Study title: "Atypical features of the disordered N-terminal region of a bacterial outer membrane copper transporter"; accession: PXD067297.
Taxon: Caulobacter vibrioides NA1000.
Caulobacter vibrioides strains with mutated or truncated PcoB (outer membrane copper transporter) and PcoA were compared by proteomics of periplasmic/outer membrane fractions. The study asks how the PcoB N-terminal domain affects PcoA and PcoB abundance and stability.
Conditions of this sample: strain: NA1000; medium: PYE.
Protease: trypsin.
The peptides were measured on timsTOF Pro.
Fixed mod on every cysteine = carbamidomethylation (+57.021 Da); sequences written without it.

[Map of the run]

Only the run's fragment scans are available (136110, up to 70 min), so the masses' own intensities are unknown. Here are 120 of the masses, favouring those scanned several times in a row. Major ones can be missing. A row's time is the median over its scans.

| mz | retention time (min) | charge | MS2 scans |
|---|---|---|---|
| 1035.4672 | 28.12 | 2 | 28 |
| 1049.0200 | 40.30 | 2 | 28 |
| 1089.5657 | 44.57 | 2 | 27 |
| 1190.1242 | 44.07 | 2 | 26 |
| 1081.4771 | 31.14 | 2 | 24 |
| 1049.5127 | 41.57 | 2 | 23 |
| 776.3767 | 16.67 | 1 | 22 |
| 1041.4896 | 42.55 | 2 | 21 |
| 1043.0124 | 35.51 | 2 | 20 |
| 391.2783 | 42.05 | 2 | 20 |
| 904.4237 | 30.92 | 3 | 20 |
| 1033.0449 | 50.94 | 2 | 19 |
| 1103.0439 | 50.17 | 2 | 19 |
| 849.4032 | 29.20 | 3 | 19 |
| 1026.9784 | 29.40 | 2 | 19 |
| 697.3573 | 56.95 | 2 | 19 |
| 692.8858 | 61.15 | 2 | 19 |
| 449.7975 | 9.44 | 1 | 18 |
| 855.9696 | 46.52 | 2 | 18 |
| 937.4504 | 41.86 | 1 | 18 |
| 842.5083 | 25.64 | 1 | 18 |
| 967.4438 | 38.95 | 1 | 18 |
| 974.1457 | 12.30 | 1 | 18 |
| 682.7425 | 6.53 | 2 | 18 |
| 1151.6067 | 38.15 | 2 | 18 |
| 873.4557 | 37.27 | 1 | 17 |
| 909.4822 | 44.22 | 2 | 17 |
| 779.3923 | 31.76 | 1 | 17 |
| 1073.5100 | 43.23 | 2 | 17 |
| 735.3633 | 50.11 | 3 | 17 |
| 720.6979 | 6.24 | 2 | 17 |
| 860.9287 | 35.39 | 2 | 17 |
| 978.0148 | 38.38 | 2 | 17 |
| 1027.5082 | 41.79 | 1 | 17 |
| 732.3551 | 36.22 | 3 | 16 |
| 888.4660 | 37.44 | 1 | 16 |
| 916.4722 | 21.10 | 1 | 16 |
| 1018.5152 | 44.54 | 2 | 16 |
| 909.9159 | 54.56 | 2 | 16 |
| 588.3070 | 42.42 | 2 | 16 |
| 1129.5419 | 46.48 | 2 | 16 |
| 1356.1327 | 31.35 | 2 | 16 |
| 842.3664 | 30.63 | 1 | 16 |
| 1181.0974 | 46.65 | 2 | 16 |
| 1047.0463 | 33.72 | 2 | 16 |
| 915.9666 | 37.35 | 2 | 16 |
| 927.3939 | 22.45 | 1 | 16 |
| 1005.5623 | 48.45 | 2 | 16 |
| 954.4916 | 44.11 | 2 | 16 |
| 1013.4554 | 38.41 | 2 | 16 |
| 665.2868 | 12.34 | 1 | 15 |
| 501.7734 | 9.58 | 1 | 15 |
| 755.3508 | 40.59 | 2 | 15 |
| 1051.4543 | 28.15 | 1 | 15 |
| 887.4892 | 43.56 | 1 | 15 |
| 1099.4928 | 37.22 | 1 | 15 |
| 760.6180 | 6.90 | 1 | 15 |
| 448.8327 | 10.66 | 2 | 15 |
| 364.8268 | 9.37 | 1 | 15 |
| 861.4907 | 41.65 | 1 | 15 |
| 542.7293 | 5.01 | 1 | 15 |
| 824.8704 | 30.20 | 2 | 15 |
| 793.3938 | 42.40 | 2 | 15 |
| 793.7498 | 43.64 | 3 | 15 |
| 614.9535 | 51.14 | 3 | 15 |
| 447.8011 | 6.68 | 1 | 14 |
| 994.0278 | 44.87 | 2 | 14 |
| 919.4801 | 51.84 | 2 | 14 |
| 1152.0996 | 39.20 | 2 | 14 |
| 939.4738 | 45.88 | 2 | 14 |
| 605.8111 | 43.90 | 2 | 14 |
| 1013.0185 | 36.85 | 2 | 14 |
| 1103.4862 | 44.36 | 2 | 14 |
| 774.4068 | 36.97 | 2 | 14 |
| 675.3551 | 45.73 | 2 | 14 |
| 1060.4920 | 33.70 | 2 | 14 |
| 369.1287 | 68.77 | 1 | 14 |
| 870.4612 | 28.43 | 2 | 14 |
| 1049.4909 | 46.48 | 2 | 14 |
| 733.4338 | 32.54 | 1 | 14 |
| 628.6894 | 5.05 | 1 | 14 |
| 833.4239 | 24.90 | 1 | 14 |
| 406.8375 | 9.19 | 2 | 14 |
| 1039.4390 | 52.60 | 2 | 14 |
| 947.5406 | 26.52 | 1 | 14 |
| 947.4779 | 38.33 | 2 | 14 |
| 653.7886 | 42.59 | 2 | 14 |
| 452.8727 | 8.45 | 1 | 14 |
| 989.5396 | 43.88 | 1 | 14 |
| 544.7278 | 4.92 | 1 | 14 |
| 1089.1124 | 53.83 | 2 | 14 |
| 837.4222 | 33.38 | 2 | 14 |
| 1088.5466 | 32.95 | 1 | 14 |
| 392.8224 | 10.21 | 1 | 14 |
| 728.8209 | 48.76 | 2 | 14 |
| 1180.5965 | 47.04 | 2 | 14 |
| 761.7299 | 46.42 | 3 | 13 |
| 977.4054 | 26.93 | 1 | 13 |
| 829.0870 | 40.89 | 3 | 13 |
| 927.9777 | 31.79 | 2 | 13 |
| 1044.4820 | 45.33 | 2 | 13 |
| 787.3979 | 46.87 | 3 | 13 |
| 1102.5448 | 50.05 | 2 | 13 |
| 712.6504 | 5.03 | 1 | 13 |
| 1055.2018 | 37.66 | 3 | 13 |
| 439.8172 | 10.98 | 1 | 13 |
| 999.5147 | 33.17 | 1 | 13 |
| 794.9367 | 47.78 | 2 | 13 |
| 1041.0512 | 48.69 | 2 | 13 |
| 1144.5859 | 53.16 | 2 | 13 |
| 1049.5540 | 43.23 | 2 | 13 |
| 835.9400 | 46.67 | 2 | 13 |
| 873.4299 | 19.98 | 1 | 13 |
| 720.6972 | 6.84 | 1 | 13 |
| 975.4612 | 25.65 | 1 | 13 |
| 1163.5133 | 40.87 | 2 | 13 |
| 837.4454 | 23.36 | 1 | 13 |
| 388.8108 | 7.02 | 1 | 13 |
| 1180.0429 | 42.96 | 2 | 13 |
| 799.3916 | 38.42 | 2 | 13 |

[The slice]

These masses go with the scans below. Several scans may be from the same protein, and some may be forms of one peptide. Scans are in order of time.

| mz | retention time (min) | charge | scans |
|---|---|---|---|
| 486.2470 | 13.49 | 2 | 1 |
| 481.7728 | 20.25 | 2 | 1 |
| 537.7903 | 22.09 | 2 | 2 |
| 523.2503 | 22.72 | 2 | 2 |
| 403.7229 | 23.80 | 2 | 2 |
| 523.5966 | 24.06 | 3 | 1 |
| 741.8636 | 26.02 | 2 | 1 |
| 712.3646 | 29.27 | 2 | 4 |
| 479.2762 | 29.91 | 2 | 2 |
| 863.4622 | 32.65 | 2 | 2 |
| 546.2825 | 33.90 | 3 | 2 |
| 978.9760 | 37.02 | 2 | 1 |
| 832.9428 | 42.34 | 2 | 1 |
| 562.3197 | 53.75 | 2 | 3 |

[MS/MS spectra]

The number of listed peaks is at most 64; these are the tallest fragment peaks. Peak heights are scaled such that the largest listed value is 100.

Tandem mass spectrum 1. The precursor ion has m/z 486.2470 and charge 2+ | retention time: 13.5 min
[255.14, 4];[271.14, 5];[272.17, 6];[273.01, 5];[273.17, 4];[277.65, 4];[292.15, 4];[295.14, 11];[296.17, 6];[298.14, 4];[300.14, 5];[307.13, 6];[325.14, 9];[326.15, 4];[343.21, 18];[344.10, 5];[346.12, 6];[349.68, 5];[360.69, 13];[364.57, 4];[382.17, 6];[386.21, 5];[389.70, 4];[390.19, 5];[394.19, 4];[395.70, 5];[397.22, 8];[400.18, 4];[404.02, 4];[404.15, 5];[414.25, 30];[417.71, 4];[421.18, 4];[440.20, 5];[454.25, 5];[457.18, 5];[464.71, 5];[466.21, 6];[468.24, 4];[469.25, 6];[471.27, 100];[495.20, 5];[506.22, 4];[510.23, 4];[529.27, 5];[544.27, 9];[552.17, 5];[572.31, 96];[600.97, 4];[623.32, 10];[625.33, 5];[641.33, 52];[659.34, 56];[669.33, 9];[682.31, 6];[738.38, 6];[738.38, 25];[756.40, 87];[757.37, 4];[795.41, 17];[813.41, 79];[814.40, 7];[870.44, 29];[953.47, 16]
Putative peptide: TGGPSTGAAPR
Confidence: very high
Peak assignments: 272.17 -> y2; 343.21 -> y3; 414.25 -> y4; 471.27 -> y5; 572.31 -> y6; 659.34 -> y7; 756.40 -> y8; 813.41 -> y9; 870.44 -> y10; 400.18 -> b5; 255.14 -> y2-NH3; 397.22 -> y4-NH3; 641.33 -> y7-H2O; 738.38 -> y8-H2O; 795.41 -> y9-H2O; 295.14 -> b4-H2O; 382.17 -> b5-H2O; 682.31 -> b9-H2O

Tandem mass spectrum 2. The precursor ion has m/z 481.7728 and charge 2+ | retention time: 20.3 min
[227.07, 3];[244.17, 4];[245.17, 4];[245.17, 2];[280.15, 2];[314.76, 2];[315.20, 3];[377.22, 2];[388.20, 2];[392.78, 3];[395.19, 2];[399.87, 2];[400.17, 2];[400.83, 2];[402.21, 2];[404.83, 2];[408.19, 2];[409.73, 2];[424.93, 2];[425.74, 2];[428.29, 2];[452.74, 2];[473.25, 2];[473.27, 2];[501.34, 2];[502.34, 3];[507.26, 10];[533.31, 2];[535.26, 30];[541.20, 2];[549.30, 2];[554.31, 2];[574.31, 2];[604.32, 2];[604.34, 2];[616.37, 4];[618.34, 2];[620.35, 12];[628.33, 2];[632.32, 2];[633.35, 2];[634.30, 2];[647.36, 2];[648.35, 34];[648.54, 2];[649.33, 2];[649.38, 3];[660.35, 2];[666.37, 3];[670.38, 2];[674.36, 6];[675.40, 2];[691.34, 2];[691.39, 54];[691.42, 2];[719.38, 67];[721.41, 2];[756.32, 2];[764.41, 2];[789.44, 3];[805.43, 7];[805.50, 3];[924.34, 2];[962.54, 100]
Putative peptide: RSSGFLAPK
Confidence: high
Peak assignments: 244.17 -> y2; 315.20 -> y3; 428.29 -> y4; 388.20 -> b4; 535.26 -> b5; 648.35 -> b6; 719.38 -> b7; 507.26 -> a5; 620.35 -> a6; 691.39 -> a7; 473.27 -> prec-NH3++; 962.54 -> prec

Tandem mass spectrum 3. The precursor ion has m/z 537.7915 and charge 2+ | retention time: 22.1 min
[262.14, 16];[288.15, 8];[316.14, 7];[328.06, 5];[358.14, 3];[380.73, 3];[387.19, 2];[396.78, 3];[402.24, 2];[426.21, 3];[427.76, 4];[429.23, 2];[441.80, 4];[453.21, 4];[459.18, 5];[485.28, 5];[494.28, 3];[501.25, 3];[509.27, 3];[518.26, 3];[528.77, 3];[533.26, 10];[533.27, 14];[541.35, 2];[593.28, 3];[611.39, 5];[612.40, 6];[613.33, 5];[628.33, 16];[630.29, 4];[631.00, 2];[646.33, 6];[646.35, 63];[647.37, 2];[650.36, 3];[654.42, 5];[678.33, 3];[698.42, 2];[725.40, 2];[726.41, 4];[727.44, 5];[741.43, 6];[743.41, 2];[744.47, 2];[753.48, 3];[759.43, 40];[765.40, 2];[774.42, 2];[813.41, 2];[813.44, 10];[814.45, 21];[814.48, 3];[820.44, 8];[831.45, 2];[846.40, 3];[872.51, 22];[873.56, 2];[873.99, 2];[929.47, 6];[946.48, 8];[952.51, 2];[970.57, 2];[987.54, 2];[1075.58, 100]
Putative peptide: SDLLIRDDK
Confidence: very high
Peak assignments: 262.14 -> y2; 533.26 -> y4; 646.35 -> y5; 759.43 -> y6; 872.51 -> y7; 987.54 -> y8; 494.28 -> y8++; 316.14 -> b3; 429.23 -> b4; 698.42 -> b6; 813.44 -> b7; 741.43 -> y6-H2O; 427.76 -> y7-H2O++; 485.28 -> y8-H2O++

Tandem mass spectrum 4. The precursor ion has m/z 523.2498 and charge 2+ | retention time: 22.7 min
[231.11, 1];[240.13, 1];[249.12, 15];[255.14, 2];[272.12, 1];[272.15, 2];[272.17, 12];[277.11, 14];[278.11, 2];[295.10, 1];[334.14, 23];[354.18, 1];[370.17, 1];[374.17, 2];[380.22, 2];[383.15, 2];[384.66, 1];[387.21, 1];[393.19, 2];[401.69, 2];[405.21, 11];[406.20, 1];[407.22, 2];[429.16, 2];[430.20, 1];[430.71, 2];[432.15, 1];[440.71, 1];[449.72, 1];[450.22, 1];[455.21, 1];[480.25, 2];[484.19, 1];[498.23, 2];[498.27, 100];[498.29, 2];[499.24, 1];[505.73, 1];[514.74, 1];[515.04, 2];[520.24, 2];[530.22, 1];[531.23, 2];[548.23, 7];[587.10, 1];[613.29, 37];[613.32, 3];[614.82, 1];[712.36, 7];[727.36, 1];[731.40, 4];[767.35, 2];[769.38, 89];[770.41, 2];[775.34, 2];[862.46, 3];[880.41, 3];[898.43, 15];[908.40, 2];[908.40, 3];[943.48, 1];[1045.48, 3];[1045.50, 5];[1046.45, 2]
Putative peptide: FEGVDPEPR
Confidence: very high
Peak assignments: 272.17 -> y2; 498.27 -> y4; 613.29 -> y5; 712.36 -> y6; 769.38 -> y7; 898.43 -> y8; 449.72 -> y8++; 277.11 -> b2; 334.14 -> b3; 548.23 -> b5; 255.14 -> y2-NH3; 480.25 -> y4-H2O; 880.41 -> y8-H2O; 440.71 -> y8-H2O++; 530.22 -> b5-H2O; 249.12 -> a2; 514.74 -> prec-NH3++; 272.12 -> internal GVD

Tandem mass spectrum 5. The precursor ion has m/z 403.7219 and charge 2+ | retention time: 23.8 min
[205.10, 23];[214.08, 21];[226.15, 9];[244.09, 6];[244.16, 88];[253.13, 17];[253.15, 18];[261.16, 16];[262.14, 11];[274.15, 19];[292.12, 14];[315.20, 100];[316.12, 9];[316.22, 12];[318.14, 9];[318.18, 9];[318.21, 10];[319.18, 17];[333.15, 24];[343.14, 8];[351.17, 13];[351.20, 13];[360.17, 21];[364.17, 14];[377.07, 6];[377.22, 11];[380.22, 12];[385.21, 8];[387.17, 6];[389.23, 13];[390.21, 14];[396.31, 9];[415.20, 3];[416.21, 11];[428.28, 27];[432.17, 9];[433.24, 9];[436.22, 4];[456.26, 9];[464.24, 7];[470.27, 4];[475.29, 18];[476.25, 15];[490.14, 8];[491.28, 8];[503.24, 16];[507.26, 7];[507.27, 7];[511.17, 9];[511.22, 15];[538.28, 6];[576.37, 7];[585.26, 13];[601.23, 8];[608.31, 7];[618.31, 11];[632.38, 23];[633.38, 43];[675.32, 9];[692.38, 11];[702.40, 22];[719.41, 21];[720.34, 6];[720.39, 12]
Compared with scan 2, this peptide measures about 156.10 Da lighter. Shared peaks include scan 2's y2, y3 and y4.
Putative peptide: SSGFLAPK
Confidence: very high
Peak assignments: 244.16 -> y2; 315.20 -> y3; 428.28 -> y4; 632.38 -> y6; 719.41 -> y7; 226.15 -> y2-H2O; 214.08 -> b3-H2O; 318.18 -> internal GFL

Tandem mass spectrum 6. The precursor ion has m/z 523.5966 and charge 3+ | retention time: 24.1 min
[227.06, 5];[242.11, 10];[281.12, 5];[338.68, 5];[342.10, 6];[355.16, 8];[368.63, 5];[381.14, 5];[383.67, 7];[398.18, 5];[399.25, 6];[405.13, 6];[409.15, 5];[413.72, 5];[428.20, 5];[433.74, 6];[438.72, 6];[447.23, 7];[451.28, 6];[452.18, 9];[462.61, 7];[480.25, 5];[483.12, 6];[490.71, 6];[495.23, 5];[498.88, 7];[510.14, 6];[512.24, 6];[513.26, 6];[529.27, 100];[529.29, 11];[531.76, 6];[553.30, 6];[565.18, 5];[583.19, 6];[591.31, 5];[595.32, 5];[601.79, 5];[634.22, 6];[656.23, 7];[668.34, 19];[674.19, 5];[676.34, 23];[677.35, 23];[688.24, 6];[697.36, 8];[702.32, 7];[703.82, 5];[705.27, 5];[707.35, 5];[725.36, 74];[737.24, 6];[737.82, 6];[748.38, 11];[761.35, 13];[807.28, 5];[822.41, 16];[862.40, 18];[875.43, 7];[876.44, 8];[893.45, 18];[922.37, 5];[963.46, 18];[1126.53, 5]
Putative peptide: GRPIEDGPAFPQER
Confidence: high
Peak assignments: 529.27 -> y4; 676.34 -> y5; 338.68 -> y5++; 668.34 -> b6; 725.36 -> b7; 822.41 -> b8; 893.45 -> b9; 447.23 -> b9++; 512.24 -> y4-NH3; 413.72 -> y7-H2O++; 707.35 -> b7-H2O; 875.43 -> b9-H2O; 697.36 -> a7; 355.16 -> internal PQE

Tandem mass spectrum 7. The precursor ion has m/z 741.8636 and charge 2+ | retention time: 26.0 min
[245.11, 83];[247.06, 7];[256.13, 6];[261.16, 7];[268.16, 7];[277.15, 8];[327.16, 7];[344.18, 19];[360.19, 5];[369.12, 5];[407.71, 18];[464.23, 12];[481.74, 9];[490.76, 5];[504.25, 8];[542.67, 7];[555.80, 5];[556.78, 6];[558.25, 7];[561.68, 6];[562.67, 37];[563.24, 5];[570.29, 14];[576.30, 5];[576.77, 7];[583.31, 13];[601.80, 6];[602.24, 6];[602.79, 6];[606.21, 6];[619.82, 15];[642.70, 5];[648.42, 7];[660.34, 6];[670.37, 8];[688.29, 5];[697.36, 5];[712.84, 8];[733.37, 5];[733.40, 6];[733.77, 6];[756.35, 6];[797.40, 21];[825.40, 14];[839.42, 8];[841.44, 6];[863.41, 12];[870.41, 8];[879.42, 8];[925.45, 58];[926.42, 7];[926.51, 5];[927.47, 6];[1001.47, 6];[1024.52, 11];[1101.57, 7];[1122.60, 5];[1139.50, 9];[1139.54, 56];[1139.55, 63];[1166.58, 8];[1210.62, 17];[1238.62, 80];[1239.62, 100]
Putative peptide: YIHPASGAQVDVPE
Confidence: very high
Peak assignments: 245.11 -> y2; 344.18 -> y3; 660.34 -> y13++; 277.15 -> b2; 797.40 -> b8; 925.45 -> b9; 1024.52 -> b10; 1139.55 -> b11; 1238.62 -> b12; 619.82 -> b12++; 504.25 -> b10-NH3++; 1210.62 -> a12; 256.13 -> internal PAS; 1239.62 -> b12 isotope

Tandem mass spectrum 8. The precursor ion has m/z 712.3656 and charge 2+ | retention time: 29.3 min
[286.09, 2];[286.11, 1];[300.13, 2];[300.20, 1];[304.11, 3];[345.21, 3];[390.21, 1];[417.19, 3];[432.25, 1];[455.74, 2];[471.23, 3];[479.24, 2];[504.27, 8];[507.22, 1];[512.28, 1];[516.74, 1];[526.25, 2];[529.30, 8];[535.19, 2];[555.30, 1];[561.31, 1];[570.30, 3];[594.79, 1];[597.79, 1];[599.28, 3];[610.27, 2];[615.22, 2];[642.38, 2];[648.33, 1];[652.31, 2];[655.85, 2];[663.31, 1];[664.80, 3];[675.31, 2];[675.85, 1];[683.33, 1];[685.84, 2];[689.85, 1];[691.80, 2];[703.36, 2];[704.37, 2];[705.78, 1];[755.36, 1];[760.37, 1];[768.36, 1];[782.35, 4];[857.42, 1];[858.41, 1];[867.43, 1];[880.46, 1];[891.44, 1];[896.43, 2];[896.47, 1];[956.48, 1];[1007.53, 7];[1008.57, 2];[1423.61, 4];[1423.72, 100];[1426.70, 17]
Putative peptide: STDLPHMIPSPTK
Confidence: very high
Peak assignments: 345.21 -> y3; 432.25 -> y4; 529.30 -> y5; 642.38 -> y6; 455.74 -> y8++; 1007.53 -> y9; 504.27 -> y9++; 304.11 -> b3; 417.19 -> b4; 782.35 -> b7; 512.28 -> y5-NH3; 286.11 -> b3-H2O; 703.36 -> prec-H2O++; 1423.72 -> prec

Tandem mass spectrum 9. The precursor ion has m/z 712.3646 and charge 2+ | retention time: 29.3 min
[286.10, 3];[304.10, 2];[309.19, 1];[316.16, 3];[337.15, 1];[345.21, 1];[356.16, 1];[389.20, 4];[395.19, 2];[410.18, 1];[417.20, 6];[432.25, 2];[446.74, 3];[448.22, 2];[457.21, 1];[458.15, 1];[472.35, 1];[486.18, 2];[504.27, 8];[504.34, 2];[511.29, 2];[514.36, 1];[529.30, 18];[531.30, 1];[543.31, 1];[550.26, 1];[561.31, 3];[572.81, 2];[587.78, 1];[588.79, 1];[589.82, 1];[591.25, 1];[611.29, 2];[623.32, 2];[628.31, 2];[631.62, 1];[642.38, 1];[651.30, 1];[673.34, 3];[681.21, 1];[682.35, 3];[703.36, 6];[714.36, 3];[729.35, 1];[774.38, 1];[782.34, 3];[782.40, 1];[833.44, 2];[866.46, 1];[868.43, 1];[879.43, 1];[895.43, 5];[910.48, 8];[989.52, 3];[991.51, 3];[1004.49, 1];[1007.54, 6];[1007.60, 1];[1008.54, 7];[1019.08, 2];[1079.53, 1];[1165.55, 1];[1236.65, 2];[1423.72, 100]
Same precursor as scan 8 and at about the same time. Shared peaks include that scan's b4, b7, y3, y4, y5, y6, y9 and y9++.
Putative peptide: STDLPHMIPSPTK
Confidence: very high
Peak assignments: 345.21 -> y3; 432.25 -> y4; 529.30 -> y5; 642.38 -> y6; 910.48 -> y8; 1007.54 -> y9; 504.27 -> y9++; 417.20 -> b4; 651.30 -> b6; 782.34 -> b7; 895.43 -> b8; 448.22 -> b8++; 1079.53 -> b10; 588.79 -> b11++; 511.29 -> y5-H2O; 446.74 -> y8-H2O++; 989.52 -> y9-H2O; 286.10 -> b3-H2O; 623.32 -> a6; 703.36 -> prec-H2O++; 1423.72 -> prec; 1008.54 -> y9 isotope

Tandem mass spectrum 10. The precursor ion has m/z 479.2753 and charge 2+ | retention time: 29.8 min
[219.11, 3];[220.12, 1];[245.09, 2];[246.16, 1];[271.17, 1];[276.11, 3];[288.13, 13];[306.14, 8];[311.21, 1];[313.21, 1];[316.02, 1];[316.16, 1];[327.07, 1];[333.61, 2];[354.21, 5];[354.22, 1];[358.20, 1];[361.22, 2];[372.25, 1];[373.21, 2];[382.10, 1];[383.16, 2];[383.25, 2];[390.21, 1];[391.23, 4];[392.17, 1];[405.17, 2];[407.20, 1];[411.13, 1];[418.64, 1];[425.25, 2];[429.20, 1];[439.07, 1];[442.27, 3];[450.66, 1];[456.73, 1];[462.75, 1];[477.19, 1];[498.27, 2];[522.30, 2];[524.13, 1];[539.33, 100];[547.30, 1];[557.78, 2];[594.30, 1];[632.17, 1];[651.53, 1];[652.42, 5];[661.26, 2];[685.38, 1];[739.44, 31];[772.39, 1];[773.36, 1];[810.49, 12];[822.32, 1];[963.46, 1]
Putative peptide: FASIPAPVR
Confidence: very high
Peak assignments: 442.27 -> y4; 539.33 -> y5; 652.42 -> y6; 739.44 -> y7; 810.49 -> y8; 306.14 -> b3; 354.21 -> y3-NH3; 425.25 -> y4-NH3; 522.30 -> y5-NH3; 361.22 -> y7-H2O++; 288.13 -> b3-H2O; 498.27 -> b5-H2O

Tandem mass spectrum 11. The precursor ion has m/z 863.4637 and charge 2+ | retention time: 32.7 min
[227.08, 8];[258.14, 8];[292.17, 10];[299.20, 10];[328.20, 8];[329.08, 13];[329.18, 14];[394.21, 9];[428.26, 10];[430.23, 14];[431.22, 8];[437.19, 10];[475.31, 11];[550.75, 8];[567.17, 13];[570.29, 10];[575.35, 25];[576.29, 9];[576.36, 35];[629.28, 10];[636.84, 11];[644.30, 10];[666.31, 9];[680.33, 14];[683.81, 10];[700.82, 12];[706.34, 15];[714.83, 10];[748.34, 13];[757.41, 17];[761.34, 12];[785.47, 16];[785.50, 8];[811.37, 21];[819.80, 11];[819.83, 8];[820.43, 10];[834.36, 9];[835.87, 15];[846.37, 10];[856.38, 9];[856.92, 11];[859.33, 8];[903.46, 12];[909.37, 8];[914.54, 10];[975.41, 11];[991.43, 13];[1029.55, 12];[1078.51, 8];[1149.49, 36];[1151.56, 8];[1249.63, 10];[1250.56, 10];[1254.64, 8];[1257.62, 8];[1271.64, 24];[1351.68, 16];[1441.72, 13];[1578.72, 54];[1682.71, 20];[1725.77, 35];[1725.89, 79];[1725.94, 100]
Putative peptide: AAALQNQDEPITVSIR
Confidence: moderate
Peak assignments: 575.35 -> y5; 785.47 -> y7; 914.54 -> y8; 1029.55 -> y9; 1271.64 -> y11; 1151.56 -> b11; 1351.68 -> b13; 570.29 -> y10-H2O++; 1254.64 -> y11-NH3; 680.33 -> b7-NH3; 1725.89 -> prec

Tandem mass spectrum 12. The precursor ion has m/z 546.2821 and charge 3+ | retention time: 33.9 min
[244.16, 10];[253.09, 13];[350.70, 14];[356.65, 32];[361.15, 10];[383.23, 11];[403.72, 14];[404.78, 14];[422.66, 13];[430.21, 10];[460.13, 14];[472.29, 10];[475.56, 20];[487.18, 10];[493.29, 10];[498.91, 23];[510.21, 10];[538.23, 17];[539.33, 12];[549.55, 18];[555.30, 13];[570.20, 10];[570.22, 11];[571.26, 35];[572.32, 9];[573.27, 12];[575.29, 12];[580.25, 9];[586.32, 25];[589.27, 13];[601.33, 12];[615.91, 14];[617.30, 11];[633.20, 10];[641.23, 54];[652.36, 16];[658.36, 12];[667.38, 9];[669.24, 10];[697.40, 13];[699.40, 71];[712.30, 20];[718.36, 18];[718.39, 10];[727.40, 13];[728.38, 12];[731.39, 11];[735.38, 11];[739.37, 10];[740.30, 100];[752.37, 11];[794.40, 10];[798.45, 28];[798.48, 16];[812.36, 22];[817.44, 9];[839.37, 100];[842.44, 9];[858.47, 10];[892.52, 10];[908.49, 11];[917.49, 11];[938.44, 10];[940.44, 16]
Putative peptide: AMGHEDVVVLDGGLPK
Confidence: high
Peak assignments: 244.16 -> y2; 586.32 -> y6; 699.40 -> y7; 798.48 -> y8; 641.23 -> b6; 740.30 -> b7; 839.37 -> b8; 938.44 -> b9

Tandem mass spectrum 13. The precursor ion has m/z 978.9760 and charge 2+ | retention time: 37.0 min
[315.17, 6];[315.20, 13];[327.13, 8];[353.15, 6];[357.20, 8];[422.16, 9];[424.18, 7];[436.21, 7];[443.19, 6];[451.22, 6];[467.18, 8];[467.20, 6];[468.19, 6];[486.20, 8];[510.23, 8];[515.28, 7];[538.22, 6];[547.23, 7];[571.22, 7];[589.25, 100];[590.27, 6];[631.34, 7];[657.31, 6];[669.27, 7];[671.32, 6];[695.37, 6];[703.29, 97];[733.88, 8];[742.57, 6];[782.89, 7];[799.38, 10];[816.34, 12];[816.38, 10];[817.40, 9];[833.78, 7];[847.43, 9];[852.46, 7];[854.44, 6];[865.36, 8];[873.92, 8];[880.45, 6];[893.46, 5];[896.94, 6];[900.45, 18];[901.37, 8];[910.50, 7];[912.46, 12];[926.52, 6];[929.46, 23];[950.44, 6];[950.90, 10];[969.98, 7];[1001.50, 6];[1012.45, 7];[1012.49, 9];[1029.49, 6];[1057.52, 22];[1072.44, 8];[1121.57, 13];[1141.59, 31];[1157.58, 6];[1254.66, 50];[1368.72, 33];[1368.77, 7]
Putative peptide: TGAITADGNVQLINPDGTAE
Confidence: high
Peak assignments: 589.25 -> y6; 703.29 -> y7; 816.38 -> y8; 929.46 -> y9; 1057.52 -> y10; 515.28 -> b6; 900.45 -> b10; 1141.59 -> b12; 1254.66 -> b13; 1368.72 -> b14; 969.98 -> prec-H2O++

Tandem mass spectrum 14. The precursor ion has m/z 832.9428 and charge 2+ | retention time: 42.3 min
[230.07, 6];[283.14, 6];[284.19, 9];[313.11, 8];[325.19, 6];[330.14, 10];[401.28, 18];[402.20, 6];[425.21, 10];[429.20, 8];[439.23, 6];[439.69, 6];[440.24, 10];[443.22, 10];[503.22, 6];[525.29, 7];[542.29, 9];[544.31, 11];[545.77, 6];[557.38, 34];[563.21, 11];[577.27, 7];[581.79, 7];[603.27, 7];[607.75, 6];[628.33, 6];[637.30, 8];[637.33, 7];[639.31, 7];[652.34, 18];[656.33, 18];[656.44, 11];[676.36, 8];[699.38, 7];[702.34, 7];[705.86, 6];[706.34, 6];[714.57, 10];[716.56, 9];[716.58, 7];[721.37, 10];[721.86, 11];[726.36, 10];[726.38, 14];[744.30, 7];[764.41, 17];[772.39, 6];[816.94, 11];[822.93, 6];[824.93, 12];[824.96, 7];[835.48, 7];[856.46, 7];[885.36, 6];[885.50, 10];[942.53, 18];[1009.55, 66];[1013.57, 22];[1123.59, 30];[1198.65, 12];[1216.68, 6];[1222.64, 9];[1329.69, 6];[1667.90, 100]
Putative peptide: INSQVNPFLNVTYR
Confidence: high
Peak assignments: 439.23 -> y3; 652.34 -> y5; 1009.55 -> y8; 1123.59 -> y9; 1222.64 -> y10; 443.22 -> b4; 542.29 -> b5; 656.33 -> b6; 425.21 -> b4-H2O; 639.31 -> b6-NH3; 330.14 -> internal NSQ

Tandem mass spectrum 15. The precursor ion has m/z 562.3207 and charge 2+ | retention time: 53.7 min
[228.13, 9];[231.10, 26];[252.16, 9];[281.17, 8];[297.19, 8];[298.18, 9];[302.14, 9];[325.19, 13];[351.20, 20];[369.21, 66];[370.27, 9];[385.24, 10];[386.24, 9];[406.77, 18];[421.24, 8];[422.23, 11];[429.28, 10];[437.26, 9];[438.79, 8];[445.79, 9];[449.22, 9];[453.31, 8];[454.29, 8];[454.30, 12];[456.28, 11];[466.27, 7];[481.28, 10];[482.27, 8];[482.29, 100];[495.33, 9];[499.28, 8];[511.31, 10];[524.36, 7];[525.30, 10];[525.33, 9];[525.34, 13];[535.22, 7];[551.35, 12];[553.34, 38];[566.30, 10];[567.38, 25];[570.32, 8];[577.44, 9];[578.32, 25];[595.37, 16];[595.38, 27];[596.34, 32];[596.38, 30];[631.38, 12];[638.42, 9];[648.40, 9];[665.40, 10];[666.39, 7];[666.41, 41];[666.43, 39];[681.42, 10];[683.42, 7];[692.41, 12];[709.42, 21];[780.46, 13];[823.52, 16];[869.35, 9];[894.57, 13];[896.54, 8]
Putative peptide: NIPLSALIAPD
Confidence: moderate
Peak assignments: 231.10 -> y2; 228.13 -> b2; 325.19 -> b3; 525.30 -> b5; 596.34 -> b6; 709.42 -> b7; 421.24 -> b4-NH3; 692.41 -> b7-NH3

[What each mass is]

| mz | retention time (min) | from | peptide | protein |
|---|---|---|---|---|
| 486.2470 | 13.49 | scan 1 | TGGPSTGAAPR | tolR |
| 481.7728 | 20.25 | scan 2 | RSSGFLAPK | lptD |
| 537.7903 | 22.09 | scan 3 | SDLLIRDDK | lptD |
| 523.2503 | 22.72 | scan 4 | FEGVDPEPR | 3-mercaptopyruvate sulfurtransferase (A0A0H3C879) |
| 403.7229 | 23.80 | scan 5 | SSGFLAPK | lptD |
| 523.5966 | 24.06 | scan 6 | GRPIEDGPAFPQER | 3-mercaptopyruvate sulfurtransferase (A0A0H3C879) |
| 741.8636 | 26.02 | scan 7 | YIHPASGAQVDVPE | DUF1353 domain-containing protein (A0A0H3C5T5) |
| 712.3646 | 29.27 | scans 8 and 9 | STDLPHMIPSPTK | 3-mercaptopyruvate sulfurtransferase (A0A0H3C879) |
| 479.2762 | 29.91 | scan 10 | FASIPAPVR | DUF1353 domain-containing protein (A0A0H3C5T5) |
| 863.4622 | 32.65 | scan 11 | AAALQNQDEPITVSIR (uncertain) | tolR, if the peptide is right |
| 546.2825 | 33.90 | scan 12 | AMGHEDVVVLDGGLPK | 3-mercaptopyruvate sulfurtransferase (A0A0H3C879) |
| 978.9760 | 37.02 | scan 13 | TGAITADGNVQLINPDGTAE | lptD |
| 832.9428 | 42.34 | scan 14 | INSQVNPFLNVTYR | lptD |
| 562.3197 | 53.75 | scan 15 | NIPLSALIAPD (uncertain) | 3-mercaptopyruvate sulfurtransferase (A0A0H3C879), if the peptide is right |

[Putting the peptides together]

- Scans 2, 3, 5, 13 and 14: 5 peptides of LPS-assembly protein LptD (lptD, A0A0H3CA88). These scans cover residues 73-81, 111-130, 238-246 and 277-290 of its 809 residues.
- Scans 4, 6, 8, 9 and 12: 4 peptides of 3-mercaptopyruvate sulfurtransferase (CCNA_01492, A0A0H3C879). These scans cover residues 63-75, 111-126, 131-144 and 181-189 of its 285 residues. Scan 15 may belong here too.
- Scans 7 and 10: 2 peptides of DUF1353 domain-containing protein (CCNA_00582, A0A0H3C5T5). These scans cover residues 50-63 and 69-77 of its 185 residues.